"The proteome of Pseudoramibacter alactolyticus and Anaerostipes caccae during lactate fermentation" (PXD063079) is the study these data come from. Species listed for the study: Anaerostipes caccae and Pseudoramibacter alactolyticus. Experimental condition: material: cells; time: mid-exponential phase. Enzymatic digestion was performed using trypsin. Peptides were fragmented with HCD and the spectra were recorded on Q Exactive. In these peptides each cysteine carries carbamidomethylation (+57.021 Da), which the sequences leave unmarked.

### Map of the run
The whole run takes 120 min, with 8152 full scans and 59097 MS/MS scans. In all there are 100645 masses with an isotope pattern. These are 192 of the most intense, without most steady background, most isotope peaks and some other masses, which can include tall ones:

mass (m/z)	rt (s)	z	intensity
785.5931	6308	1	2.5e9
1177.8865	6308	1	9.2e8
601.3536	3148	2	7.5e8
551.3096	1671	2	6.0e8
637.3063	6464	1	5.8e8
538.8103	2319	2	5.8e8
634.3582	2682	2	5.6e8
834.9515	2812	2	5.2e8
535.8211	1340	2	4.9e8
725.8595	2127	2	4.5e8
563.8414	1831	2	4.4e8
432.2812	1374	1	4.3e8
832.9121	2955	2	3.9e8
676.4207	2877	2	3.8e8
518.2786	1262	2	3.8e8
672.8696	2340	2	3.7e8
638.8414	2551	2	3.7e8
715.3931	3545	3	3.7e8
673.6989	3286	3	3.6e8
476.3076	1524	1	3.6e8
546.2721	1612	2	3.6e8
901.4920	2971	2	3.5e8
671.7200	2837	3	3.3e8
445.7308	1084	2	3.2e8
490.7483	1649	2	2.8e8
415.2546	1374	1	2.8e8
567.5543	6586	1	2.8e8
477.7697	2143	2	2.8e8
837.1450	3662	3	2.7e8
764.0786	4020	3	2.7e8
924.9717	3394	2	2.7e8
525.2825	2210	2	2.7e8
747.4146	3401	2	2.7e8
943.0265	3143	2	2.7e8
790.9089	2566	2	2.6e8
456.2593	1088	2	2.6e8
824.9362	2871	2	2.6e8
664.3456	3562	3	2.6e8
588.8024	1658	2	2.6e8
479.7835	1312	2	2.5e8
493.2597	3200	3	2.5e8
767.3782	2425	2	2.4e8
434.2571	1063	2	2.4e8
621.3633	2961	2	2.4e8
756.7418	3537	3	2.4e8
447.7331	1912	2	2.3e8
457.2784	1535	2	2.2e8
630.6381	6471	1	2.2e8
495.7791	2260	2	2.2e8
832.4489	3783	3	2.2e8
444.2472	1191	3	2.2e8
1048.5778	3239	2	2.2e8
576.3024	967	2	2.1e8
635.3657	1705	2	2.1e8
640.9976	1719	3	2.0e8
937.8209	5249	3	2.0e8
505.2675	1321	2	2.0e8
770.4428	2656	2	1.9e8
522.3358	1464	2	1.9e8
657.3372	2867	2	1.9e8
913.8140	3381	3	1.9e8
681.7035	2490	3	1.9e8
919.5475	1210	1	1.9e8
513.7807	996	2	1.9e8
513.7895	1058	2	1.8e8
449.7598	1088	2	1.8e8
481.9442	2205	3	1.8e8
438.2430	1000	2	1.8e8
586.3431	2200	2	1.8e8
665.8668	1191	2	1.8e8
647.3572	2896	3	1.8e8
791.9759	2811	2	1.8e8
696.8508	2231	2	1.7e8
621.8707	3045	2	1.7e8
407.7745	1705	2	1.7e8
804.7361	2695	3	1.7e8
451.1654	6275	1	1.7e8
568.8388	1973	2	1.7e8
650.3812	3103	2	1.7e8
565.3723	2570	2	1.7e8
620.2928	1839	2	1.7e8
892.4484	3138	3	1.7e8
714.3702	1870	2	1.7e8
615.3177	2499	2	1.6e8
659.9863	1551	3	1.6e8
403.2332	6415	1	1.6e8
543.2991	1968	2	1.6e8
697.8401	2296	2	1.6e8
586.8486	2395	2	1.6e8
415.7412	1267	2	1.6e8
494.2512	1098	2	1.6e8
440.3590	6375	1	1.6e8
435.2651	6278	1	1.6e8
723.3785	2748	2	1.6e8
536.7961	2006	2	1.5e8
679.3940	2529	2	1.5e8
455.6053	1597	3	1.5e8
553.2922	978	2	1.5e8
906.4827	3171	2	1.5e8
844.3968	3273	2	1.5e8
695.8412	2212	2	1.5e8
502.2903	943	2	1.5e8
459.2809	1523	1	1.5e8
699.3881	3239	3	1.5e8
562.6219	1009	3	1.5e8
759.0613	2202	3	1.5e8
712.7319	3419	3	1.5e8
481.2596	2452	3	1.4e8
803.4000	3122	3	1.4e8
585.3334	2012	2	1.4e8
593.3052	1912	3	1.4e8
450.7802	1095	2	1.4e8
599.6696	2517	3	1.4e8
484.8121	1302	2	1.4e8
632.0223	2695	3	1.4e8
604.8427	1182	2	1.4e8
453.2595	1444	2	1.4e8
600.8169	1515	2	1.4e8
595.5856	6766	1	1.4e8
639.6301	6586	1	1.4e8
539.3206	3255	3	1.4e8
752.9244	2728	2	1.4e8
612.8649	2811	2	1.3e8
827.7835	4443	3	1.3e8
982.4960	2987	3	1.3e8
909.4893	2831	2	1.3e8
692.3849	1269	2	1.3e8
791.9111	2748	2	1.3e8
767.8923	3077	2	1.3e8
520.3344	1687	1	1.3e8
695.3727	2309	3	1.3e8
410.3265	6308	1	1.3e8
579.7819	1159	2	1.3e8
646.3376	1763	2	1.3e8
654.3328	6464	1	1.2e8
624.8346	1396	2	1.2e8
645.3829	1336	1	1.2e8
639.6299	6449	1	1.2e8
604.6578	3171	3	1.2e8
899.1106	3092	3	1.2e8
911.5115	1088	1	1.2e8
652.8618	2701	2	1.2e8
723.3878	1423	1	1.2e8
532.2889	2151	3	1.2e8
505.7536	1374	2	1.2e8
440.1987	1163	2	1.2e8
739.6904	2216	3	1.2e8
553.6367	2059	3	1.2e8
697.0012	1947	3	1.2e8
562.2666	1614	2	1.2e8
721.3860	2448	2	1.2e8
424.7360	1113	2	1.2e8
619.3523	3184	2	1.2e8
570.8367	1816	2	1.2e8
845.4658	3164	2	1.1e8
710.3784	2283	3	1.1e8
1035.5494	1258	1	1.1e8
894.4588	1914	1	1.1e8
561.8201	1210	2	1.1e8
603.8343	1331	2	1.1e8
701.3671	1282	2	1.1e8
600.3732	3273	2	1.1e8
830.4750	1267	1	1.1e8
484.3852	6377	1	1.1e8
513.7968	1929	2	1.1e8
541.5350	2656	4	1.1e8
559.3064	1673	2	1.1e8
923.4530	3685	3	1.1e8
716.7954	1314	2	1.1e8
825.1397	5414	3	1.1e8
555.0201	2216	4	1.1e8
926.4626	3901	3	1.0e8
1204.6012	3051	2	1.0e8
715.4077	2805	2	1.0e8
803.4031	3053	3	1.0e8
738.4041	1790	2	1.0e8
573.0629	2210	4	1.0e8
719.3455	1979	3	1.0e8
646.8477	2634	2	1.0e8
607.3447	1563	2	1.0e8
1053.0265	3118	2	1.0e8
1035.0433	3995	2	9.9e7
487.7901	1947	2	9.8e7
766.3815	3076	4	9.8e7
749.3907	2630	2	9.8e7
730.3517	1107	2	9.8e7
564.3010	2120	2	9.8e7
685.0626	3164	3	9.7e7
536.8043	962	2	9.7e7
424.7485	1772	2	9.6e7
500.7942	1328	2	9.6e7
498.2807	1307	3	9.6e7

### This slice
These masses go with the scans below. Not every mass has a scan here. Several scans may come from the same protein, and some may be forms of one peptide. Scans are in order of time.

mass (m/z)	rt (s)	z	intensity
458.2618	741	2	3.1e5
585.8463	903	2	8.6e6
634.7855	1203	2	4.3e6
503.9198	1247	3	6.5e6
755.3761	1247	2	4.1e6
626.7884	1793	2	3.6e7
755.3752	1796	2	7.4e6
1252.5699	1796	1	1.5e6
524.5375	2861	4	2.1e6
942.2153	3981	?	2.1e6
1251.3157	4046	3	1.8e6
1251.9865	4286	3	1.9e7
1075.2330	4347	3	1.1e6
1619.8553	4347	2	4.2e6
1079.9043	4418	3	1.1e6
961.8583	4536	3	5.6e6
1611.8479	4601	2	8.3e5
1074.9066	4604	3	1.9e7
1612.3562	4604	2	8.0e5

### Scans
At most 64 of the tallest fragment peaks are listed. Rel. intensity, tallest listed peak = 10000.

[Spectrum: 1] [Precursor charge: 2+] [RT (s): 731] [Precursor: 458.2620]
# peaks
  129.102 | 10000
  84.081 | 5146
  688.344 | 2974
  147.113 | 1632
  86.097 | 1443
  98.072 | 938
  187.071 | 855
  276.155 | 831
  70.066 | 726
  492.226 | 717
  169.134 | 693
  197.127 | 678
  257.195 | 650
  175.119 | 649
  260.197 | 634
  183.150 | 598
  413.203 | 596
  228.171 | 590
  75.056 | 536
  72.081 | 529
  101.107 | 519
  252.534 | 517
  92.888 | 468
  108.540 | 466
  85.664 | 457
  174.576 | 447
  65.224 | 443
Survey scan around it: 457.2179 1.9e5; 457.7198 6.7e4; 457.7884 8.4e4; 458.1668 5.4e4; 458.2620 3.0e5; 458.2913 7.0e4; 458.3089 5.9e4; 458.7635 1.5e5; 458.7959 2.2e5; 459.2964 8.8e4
Fragment assignments: {"129.102": "y_1-H2O", "84.081": "imm K-NH3", "688.344": "y_6", "147.113": "y_1", "276.155": "y_2", "70.066": "imm P", "492.226": "y_4", "413.203": "internal PVTD", "228.171": "b_2", "72.081": "imm V", "101.107": "a_1"}
Potential peptides:
* KVPVTDEK 99%

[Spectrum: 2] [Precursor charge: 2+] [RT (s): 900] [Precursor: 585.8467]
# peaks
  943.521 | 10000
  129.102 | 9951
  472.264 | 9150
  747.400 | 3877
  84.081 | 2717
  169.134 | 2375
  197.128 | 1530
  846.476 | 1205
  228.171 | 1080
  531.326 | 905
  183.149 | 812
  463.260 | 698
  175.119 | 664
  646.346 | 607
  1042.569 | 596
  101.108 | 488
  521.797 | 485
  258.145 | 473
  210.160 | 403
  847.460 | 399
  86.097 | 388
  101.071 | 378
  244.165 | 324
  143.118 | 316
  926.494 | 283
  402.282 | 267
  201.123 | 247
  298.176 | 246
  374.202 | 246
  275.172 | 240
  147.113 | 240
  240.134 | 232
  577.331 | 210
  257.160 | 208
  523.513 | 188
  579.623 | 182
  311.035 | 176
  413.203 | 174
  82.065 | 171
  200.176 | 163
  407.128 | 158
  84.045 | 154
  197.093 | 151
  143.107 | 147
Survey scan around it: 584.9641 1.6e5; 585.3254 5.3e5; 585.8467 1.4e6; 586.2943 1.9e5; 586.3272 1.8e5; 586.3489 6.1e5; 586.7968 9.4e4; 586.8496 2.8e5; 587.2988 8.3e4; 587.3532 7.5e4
Compared with scan 1, this peptide measures about 255.17 Da heavier. Recurring here: that scan's b_2. Shifted by that mass: that scan's y_1 to 402.282 (y_3 here), y_2 to 531.326 (y_4 here), y_4 to 747.400 (y_6 here), y_6 to 943.521 (y_8 here).
Fragment assignments: {"943.521": "y_8", "472.264": "y_8++", "747.400": "y_6", "84.081": "imm K-NH3", "169.134": "internal VP-CO", "197.128": "internal VP", "846.476": "y_7", "228.171": "b_2", "531.326": "y_4", "463.260": "y_8-H2O++", "175.119": "y_1", "646.346": "y_5", "101.108": "a_1", "521.797": "y_9++", "258.145": "internal EK", "210.160": "b_2-H2O", "926.494": "y_8-NH3", "402.282": "y_3", "201.123": "internal VT", "298.176": "internal PVT", "374.202": "y_6++", "240.134": "internal EK-H2O", "577.331": "precursor-NH3++", "257.160": "y_2-NH3", "413.203": "internal PVTD", "200.176": "a_2", "84.045": "imm E-H2O"}
Potential peptides:
* KVPVTDEKVR 99%

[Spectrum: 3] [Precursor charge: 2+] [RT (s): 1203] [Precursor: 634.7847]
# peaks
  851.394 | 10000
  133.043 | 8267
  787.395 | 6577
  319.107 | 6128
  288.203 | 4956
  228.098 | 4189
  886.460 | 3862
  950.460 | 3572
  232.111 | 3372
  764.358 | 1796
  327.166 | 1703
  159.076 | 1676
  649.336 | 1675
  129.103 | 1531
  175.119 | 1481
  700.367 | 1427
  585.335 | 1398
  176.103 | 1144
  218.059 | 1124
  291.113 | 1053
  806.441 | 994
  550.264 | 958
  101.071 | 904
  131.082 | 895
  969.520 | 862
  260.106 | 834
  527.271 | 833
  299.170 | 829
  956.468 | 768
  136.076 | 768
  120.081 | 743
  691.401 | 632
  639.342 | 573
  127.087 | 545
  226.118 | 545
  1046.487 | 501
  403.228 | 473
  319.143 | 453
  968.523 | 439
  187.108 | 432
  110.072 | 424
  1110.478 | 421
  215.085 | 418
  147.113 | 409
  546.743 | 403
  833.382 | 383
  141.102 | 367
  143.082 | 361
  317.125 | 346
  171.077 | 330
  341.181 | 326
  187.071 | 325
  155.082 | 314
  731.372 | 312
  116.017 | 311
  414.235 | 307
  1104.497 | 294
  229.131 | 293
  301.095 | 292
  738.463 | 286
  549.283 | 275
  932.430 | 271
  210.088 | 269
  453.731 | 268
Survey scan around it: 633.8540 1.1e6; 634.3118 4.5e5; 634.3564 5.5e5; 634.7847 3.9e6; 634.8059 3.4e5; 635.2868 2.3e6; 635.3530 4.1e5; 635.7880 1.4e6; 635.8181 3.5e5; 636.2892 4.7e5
Fragment assignments: {"851.394": "y_7", "133.043": "imm C(cam)", "787.395": "y_7-CH4SO", "319.107": "b_3", "288.203": "y_2", "886.460": "y_8-CH4SO", "950.460": "y_8", "232.111": "internal CV-CO", "764.358": "y_6", "159.076": "b_2", "649.336": "y_5", "175.119": "y_1", "700.367": "y_6-CH4SO", "585.335": "y_5-CH4SO", "218.059": "internal GC", "291.113": "a_3", "550.264": "y_4", "131.082": "a_2", "260.106": "internal CV", "1046.487": "y_9-CH4SO", "403.228": "y_3", "187.108": "internal VS", "1110.478": "y_9", "546.743": "y_9-H2O++", "833.382": "y_7-H2O", "317.125": "internal GCV", "301.095": "b_3-H2O"}
Potential peptides:
* TGCVSDVM(ox)DLR 99%

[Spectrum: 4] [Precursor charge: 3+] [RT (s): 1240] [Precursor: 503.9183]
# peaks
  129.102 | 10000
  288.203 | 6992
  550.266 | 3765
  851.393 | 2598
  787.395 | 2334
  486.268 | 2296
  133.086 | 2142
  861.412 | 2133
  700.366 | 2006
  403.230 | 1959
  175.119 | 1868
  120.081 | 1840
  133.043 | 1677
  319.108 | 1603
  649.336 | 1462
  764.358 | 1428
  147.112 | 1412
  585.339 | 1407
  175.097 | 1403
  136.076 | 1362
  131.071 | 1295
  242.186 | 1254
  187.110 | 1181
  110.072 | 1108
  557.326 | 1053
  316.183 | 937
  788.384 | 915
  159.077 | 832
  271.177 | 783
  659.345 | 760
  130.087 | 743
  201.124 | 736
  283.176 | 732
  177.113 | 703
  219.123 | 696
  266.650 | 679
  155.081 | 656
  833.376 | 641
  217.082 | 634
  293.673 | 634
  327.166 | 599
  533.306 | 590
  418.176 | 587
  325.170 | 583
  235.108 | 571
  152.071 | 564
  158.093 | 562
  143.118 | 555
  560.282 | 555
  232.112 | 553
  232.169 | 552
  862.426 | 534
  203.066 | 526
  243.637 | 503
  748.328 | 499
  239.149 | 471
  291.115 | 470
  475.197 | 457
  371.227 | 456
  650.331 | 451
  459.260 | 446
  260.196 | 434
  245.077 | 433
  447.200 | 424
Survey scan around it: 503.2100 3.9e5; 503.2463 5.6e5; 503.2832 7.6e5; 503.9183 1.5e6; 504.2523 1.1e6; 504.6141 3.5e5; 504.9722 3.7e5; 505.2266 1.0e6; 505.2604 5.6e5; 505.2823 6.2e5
Relative to scan 3, this peptide measures about 241.18 Da heavier. Shared peaks include scan 3's y_1, y_2, y_3, y_4, y_5, y_6 and y_7. Shifted by that mass: that scan's b_3 to 560.282 (b_5 here).
Fragment assignments: {"288.203": "y_2", "550.266": "y_4", "851.393": "y_7", "787.395": "y_7-CH4SO", "486.268": "y_4-CH4SO", "861.412": "b_8", "700.366": "y_6-CH4SO", "403.230": "y_3", "175.119": "y_1", "133.043": "imm C(cam)", "319.108": "internal TGC", "649.336": "y_5", "764.358": "y_6", "585.339": "y_5-CH4SO", "242.186": "b_2", "271.177": "y_2-NH3", "833.376": "y_7-H2O", "418.176": "internal TGCV", "325.170": "y_5++", "158.093": "y_1-NH3", "560.282": "b_5", "447.200": "internal KTGC"}
Potential peptides:
* LKTGCVSDVM(ox)DLR 98%

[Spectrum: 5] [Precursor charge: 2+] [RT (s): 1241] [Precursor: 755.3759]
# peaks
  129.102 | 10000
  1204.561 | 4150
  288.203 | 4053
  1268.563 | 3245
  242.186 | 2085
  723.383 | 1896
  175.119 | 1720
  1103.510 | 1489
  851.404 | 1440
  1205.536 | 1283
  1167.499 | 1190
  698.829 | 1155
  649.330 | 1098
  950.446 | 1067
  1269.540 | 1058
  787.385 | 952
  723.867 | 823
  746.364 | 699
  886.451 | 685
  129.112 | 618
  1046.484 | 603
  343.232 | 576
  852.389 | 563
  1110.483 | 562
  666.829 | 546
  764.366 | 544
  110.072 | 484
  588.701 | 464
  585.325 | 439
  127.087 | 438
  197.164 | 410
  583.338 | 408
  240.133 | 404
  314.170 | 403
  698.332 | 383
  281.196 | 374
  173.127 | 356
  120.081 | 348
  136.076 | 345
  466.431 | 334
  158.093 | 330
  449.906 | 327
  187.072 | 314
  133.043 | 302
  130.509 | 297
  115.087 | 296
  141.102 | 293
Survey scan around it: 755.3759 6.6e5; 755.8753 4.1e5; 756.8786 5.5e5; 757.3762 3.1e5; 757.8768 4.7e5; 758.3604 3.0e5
The same neutral mass as scan 4, at another charge and at about the same time. The peaks in common include that scan's b_2, y_1, y_2, y_5, y_6 and y_7.
Fragment assignments: {"1204.561": "y_11-CH4SO", "288.203": "y_2", "1268.563": "y_11", "242.186": "b_2", "175.119": "y_1", "1103.510": "y_10-CH4SO", "851.404": "y_7", "1205.536": "b_11-NH3", "1167.499": "y_10", "698.829": "y_12++", "649.330": "y_5", "950.446": "y_8", "746.364": "precursor-H2O++", "129.112": "imm R", "1046.484": "y_9-CH4SO", "343.232": "b_3", "1110.483": "y_9", "666.829": "y_12-CH4SO++", "764.366": "y_6", "158.093": "y_1-NH3", "133.043": "imm C(cam)"}
Potential peptides:
* LKTGCVSDVM(ox)DLR 99%

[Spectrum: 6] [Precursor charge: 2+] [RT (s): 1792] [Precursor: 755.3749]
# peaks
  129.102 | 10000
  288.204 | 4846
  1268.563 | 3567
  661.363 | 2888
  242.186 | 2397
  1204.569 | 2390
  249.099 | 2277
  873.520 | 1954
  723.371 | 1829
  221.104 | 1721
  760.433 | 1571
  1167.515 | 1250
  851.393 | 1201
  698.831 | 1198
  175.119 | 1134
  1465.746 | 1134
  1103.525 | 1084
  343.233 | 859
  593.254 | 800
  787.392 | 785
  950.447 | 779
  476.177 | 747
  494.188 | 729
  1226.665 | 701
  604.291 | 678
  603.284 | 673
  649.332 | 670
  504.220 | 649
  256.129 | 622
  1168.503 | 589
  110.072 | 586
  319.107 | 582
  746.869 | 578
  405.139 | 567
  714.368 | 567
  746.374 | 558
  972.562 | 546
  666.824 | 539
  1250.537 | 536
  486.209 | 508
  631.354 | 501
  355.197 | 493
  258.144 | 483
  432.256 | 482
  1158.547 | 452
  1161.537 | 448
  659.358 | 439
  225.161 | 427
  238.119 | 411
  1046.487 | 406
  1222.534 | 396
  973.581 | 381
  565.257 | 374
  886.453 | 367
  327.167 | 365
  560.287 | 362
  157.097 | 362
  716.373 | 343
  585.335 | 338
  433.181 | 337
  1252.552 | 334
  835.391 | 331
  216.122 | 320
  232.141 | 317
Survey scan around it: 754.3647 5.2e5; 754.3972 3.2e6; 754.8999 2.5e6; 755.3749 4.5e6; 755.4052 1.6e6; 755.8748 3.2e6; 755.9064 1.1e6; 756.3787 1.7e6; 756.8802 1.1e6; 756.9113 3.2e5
The same precursor as scan 5, but 9 min later. The peaks in common include that scan's y_1, y_2, y_5, y_7, y_8, y_10, y_11 and y_12++.
Fragment assignments: {"288.204": "y_2", "1268.563": "y_11", "242.186": "b_2", "1204.569": "y_11-CH4SO", "723.371": "precursor-CH4SO++", "1167.515": "y_10", "851.393": "y_7", "698.831": "y_12++", "175.119": "y_1", "343.233": "b_3", "787.392": "y_7-CH4SO", "950.447": "y_8", "649.332": "y_5", "319.107": "internal TGC", "746.869": "precursor-NH3++", "746.374": "b_7", "1250.537": "y_11-H2O", "1158.547": "b_11-CH4SO", "659.358": "b_6", "225.161": "b_2-NH3", "1046.487": "y_9-CH4SO", "1222.534": "b_11", "560.287": "b_5", "585.335": "y_5-CH4SO"}
Potential peptides:
* LKTGCVSDVM(ox)DLR 99%

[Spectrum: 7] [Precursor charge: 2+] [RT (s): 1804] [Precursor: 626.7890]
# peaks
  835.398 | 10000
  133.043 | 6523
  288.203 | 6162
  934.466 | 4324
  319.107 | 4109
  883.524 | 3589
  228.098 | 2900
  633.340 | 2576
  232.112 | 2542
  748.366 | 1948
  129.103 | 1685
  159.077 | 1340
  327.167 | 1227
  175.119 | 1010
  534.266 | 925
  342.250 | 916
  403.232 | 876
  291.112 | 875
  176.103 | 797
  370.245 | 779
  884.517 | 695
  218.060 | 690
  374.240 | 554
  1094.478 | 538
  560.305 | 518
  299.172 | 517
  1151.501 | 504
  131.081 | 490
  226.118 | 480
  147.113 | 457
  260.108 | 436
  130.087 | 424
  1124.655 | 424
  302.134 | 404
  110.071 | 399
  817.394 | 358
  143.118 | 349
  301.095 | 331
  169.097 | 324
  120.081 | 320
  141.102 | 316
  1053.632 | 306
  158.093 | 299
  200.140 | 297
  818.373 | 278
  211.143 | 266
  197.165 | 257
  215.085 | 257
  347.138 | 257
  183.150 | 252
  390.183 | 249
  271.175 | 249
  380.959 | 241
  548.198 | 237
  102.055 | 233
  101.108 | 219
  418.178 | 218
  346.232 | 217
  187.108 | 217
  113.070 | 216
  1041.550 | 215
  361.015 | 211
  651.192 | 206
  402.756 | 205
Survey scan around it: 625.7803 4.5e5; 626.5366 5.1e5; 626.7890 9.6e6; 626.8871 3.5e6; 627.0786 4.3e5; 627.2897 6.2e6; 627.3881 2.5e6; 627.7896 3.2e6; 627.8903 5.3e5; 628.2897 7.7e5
Compared with scan 3, this peptide measures about 15.99 Da lighter. The peaks in common include that scan's b_2, b_3, y_1, y_2 and y_3. Shifted by that mass: scan 3's y_4 to 534.266, y_5 to 633.340, y_6 to 748.366, y_7 to 835.398, y_8 to 934.466.
Fragment assignments: {"835.398": "y_7", "133.043": "imm C(cam)", "288.203": "y_2", "934.466": "y_8", "319.107": "b_3", "633.340": "y_5", "232.112": "internal CV-CO", "748.366": "y_6", "159.077": "b_2", "175.119": "y_1", "534.266": "y_4", "403.232": "y_3", "291.112": "a_3", "218.060": "internal GC", "131.081": "a_2", "260.108": "internal CV", "302.134": "internal VSD", "817.394": "y_7-H2O", "301.095": "b_3-H2O", "169.097": "internal VS-H2O", "158.093": "y_1-NH3", "818.373": "y_7-NH3", "347.138": "internal CVS", "390.183": "a_4", "271.175": "y_2-NH3", "418.178": "b_4", "187.108": "internal VS"}
Potential peptides:
* TGCVSDVMDLR 99%
Probable second peptide in the scan: KAGIPIIADGGIK (2+, m/z 626.89): y_1 147.113, b_2 200.140, b_4 370.245, y_4 374.240, y_6 560.305, y_9 883.524, y_11 1053.632

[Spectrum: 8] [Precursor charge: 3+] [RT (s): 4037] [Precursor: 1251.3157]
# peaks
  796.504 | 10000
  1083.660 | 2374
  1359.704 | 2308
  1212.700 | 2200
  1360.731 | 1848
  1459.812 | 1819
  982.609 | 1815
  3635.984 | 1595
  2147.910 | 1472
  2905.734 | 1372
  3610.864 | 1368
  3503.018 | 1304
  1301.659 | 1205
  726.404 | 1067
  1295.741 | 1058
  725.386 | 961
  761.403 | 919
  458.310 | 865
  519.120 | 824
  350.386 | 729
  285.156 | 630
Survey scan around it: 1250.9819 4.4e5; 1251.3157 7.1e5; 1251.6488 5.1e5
Fragment assignments: {"796.504": "y_7", "1083.660": "y_10", "1212.700": "y_11", "982.609": "y_9", "725.386": "b_7-H2O", "458.310": "y_4"}
Potential peptides:
* TEDGKIVYTCPLYGGTVLQDVVMETSVPQIAVLR 60%

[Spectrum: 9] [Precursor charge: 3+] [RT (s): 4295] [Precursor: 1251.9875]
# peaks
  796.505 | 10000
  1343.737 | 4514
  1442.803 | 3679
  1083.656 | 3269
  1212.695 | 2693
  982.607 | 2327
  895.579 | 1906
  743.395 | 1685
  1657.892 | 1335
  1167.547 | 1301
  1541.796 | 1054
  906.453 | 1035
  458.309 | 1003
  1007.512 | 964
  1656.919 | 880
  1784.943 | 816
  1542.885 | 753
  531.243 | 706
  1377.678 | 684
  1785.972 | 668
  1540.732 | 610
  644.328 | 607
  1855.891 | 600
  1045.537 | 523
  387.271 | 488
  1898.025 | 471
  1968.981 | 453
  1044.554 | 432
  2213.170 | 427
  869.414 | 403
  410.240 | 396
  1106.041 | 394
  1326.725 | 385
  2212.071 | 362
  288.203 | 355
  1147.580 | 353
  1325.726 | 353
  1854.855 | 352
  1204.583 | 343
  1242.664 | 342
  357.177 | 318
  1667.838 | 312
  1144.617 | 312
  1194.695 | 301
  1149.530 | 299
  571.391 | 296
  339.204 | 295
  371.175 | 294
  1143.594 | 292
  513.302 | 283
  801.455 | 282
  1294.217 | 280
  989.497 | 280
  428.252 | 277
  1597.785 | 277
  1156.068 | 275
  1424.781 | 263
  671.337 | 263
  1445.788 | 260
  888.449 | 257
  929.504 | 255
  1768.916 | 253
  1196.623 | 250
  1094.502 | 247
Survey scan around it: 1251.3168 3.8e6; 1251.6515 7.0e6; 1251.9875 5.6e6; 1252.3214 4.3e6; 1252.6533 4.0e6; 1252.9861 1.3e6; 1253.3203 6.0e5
Fragment assignments: {"796.505": "y_7", "1343.737": "y_12", "1442.803": "y_13", "1083.656": "y_10", "1212.695": "y_11", "982.607": "y_9", "895.579": "y_8", "743.395": "b_7", "1167.547": "b_10", "906.453": "b_8", "458.309": "y_4", "1007.512": "b_9", "1656.919": "y_15", "1784.943": "y_16", "531.243": "b_5", "1377.678": "b_12", "1540.732": "b_13", "644.328": "b_6", "387.271": "y_3", "1898.025": "y_17", "869.414": "b_16-H2O++", "410.240": "internal PQIA", "1106.041": "b_20++", "1326.725": "y_12-NH3", "288.203": "y_2", "1325.726": "y_12-H2O", "357.177": "internal LQD", "1194.695": "y_11-H2O", "1149.530": "b_10-H2O", "571.391": "y_5", "339.204": "internal PQI", "371.175": "internal CPL", "989.497": "b_9-H2O", "1597.785": "b_14", "1424.781": "y_13-H2O", "888.449": "b_8-H2O"}
Potential peptides:
* TEDGKIVYTCPLYGGTVLQDVVMETSVPQIAVLR isolated at M+2 95%

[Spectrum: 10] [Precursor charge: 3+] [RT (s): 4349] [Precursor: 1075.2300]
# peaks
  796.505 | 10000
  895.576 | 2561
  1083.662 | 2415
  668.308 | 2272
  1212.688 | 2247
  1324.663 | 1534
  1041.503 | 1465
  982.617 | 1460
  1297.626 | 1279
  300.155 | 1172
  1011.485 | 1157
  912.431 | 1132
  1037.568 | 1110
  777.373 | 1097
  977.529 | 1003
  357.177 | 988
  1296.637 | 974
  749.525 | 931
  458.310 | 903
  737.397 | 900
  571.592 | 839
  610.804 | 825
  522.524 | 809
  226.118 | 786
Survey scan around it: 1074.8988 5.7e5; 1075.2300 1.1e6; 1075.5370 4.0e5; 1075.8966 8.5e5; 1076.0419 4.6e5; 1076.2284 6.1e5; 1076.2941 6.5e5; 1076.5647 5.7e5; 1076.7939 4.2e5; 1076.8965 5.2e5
Fragment assignments: {"796.505": "y_7", "895.576": "y_8", "1083.662": "y_10", "1212.688": "y_11", "1324.663": "b_12", "982.617": "y_9", "458.310": "y_4", "226.118": "internal PQ"}
Potential peptides:
* IVYTCPLYGGTVLQ(deam)DVVMETSVPQIAVLR isolated at M+1 50%
* IVYTCPLYGGTVLQDVVMETSVPQIAVLR isolated at M+2 40%
Deamidation and a 13C precursor both add about 1 Da.

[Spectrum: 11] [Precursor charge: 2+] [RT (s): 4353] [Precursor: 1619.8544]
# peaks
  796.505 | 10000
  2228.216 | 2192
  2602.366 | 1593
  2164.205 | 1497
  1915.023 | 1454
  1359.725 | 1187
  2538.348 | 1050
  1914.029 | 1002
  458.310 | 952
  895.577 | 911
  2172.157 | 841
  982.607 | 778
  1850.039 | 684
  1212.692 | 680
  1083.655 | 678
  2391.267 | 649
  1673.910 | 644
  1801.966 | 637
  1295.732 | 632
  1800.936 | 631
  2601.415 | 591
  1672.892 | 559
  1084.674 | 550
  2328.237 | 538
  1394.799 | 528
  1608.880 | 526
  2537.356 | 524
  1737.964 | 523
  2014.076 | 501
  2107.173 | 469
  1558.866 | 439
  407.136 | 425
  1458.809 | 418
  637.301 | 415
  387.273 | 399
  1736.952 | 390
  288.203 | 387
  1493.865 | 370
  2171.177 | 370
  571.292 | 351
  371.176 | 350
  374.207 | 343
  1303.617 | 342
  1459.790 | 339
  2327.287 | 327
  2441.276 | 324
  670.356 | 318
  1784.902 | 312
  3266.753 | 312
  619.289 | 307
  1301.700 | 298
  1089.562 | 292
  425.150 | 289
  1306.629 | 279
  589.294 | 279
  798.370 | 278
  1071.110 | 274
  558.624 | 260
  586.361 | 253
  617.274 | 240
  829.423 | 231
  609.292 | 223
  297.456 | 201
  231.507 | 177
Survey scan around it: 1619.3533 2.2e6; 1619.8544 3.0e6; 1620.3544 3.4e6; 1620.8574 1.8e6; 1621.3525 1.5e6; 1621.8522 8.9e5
Fragment assignments: {"796.505": "y_7", "2228.216": "y_21", "2164.205": "y_21-CH4SO", "1915.023": "y_17 isotope", "1359.725": "y_12", "1914.029": "y_17", "458.310": "y_4", "895.577": "y_8", "982.607": "y_9", "1850.039": "y_17-CH4SO", "1212.692": "y_11", "1083.655": "y_10", "2391.267": "y_22", "1295.732": "y_12-CH4SO", "1800.936": "y_16", "2601.415": "y_24", "1672.892": "y_15", "1394.799": "y_13-CH4SO", "1737.964": "y_16-CH4SO isotope", "2107.173": "y_20-CH4SO", "407.136": "internal YTC-H2O", "1458.809": "y_13", "637.301": "b_5", "387.273": "y_3", "1736.952": "y_16-CH4SO", "288.203": "y_2", "1493.865": "y_14-CH4SO", "2171.177": "y_20", "371.176": "internal CPL", "374.207": "internal PLY", "619.289": "b_5-H2O", "425.150": "internal YTC", "829.423": "b_7-H2O"}
Potential peptides:
* IVYTCPLYGGTVLQDVVM(ox)ETSVPQIAVLR isolated at M+1 95%

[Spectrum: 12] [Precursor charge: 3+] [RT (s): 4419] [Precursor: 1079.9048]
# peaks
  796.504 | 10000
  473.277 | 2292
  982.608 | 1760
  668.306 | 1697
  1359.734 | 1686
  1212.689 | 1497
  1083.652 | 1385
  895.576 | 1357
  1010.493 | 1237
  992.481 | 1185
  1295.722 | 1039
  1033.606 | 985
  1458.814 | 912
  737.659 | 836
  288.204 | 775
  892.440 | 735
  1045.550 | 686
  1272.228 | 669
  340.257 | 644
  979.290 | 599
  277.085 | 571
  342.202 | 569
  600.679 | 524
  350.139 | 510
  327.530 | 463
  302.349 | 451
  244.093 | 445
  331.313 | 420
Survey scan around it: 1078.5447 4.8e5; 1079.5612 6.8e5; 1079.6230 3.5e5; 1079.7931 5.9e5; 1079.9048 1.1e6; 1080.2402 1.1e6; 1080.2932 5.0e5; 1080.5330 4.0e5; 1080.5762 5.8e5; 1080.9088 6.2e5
Fragment assignments: {"796.504": "y_7", "982.608": "y_9", "1359.734": "y_12", "1212.689": "y_11", "1083.652": "y_10", "895.576": "y_8", "1010.493": "b_8", "992.481": "b_8-H2O", "1458.814": "y_13", "288.204": "y_2", "277.085": "internal M(ox)E", "244.093": "internal QD"}
Potential peptides:
* IVYTCPLYGGTVLQDVVM(ox)ETSVPQIAVLR 90%

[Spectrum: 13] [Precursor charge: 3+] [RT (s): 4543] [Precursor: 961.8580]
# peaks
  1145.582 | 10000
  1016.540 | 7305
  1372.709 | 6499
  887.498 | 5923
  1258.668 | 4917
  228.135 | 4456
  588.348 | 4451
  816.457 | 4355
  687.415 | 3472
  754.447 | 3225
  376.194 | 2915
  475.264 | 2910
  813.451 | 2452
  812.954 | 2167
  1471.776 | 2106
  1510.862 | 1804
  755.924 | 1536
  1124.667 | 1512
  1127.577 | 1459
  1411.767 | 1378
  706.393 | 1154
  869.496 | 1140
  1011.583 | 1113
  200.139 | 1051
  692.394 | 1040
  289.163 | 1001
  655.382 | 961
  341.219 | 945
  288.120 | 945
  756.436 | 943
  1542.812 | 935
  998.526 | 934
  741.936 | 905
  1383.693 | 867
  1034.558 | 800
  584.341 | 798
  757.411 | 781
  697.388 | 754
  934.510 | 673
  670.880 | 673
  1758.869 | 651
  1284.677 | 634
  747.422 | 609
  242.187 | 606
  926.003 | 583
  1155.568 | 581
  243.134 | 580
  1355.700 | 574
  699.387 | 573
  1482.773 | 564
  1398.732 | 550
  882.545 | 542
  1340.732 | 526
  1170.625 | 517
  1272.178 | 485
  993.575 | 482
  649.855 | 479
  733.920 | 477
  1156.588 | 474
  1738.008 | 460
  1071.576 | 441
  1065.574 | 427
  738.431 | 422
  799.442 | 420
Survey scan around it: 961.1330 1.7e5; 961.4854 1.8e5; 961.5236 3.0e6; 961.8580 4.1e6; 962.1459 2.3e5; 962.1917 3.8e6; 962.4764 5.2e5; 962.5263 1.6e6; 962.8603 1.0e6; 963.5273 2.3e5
Fragment assignments: {"1145.582": "y_11", "1016.540": "y_10", "1372.709": "y_13", "887.498": "y_9", "1258.668": "y_12", "228.135": "b_2", "588.348": "y_6", "816.457": "y_8", "687.415": "y_7", "754.447": "b_7", "376.194": "y_4", "475.264": "y_5", "813.451": "b_15++ isotope", "812.954": "b_15++", "1471.776": "y_14", "1510.862": "b_14", "755.924": "b_14++", "1124.667": "b_10", "1127.577": "y_11-H2O", "1411.767": "b_13", "706.393": "b_13++", "869.496": "b_16++", "1011.583": "b_9", "200.139": "a_2", "289.163": "y_3", "655.382": "b_6", "341.219": "b_3", "288.120": "internal SEA", "1542.812": "y_15", "998.526": "b_18++", "584.341": "b_5", "697.388": "b_13-H2O++", "670.880": "b_12++", "1758.869": "y_17", "747.422": "b_14-NH3++", "242.187": "internal IK", "243.134": "internal EI", "882.545": "b_8", "1340.732": "b_12", "993.575": "b_9-H2O", "799.442": "y_8-NH3"}
Potential peptides:
* LNIKDAVKEISEAVNLEEAEVIVSGGR isolated at M+1 99%

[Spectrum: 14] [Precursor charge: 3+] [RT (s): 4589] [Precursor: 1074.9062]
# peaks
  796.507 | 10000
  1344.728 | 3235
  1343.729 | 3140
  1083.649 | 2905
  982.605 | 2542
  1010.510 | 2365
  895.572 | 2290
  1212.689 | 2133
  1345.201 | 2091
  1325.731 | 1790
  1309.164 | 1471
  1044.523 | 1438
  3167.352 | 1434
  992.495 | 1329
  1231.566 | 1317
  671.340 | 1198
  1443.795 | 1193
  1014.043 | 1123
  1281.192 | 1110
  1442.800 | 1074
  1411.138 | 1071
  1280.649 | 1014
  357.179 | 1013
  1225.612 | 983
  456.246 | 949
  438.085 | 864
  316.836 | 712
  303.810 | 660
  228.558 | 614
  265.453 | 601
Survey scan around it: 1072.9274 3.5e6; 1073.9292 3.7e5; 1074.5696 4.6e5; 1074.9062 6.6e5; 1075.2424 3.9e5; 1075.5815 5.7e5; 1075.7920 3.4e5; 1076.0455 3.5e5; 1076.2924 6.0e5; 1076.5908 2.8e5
Fragment assignments: {"796.507": "y_7", "1344.728": "y_12 isotope", "1343.729": "y_12", "1083.649": "y_10", "982.605": "y_9", "1010.510": "b_8", "895.572": "y_8", "1212.689": "y_11", "1325.731": "y_12-H2O", "992.495": "b_8-H2O", "1443.795": "y_13 isotope", "1442.800": "y_13", "357.179": "internal LQD", "1225.612": "b_11", "456.246": "internal VLQD"}
Potential peptides:
* IVYTCPLYGGTVLQDVVMETSVPQIAVLR isolated at M+1 90%

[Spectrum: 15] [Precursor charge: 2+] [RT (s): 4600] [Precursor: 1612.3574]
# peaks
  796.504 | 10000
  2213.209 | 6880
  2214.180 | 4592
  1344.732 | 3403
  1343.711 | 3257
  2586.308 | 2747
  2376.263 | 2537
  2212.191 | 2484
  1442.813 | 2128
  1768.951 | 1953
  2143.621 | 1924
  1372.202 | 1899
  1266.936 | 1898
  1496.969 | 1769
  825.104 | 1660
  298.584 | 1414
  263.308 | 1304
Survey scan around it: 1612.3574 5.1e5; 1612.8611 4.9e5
Fragment assignments: {"796.504": "y_7", "2213.209": "y_21 isotope", "1343.711": "y_12", "2212.191": "y_21", "1442.813": "y_13"}
Potential peptides:
* IVYTCPLYGGTVLQDVVMETSVPQIAVLR isolated at M+2 55%

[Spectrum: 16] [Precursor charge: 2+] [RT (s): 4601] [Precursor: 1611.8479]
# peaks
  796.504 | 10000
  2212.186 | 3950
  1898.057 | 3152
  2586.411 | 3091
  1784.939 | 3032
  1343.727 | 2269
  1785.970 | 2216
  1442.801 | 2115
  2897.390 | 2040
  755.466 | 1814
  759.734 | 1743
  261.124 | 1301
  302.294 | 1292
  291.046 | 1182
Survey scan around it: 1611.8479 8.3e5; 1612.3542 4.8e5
Fragment assignments: {"796.504": "y_7", "2212.186": "y_21", "1898.057": "y_17", "1784.939": "y_16", "1343.727": "y_12", "1442.801": "y_13"}
Potential peptides:
* IVYTCPLYGGTVLQDVVMETSVPQIAVLR isolated at M+1 60%

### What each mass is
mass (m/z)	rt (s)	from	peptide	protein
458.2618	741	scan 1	KVPVTDEK	etfA
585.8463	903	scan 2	KVPVTDEKVR	etfA
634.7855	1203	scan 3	TGCVSDVM(ox)DLR	etfA
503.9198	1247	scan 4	LKTGCVSDVM(ox)DLR	etfA
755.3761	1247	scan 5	LKTGCVSDVM(ox)DLR	etfA
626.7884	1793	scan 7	TGCVSDVMDLR	etfA
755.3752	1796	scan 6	LKTGCVSDVM(ox)DLR	etfA
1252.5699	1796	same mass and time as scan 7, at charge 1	TGCVSDVMDLR	etfA
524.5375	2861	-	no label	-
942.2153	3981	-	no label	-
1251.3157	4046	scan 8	TEDGKIVYTCPLYGGTVLQDVVMETSVPQIAVLR (uncertain)	etfA, if the peptide is right
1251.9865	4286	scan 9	TEDGKIVYTCPLYGGTVLQDVVMETSVPQIAVLR isolated at M+2	etfA
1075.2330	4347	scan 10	IVYTCPLYGGTVLQ(deam)DVVMETSVPQIAVLR isolated at M+1 (uncertain)	etfA
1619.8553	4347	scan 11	IVYTCPLYGGTVLQDVVM(ox)ETSVPQIAVLR isolated at M+1	etfA
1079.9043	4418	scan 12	IVYTCPLYGGTVLQDVVM(ox)ETSVPQIAVLR	etfA
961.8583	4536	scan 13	LNIKDAVKEISEAVNLEEAEVIVSGGR isolated at M+1	etfA
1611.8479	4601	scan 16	IVYTCPLYGGTVLQDVVMETSVPQIAVLR isolated at M+1 (uncertain)	etfA, if the peptide is right
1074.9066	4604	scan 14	IVYTCPLYGGTVLQDVVMETSVPQIAVLR isolated at M+1	etfA
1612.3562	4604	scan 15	IVYTCPLYGGTVLQDVVMETSVPQIAVLR isolated at M+2 (uncertain)	etfA, if the peptide is right

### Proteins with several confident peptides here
- Scans 1, 2, 3, 4, 5, 6, 7, 9, 10, 11, 12, 13 and 14: 7 peptides of Electron transfer flavoprotein FAD-binding domain protein (etfA, B0MCQ6, Anaerostipes caccae). These scans cover residues 127-173 and 192-228 of its 342 residues. Scans 8, 15 and 16 may belong here too.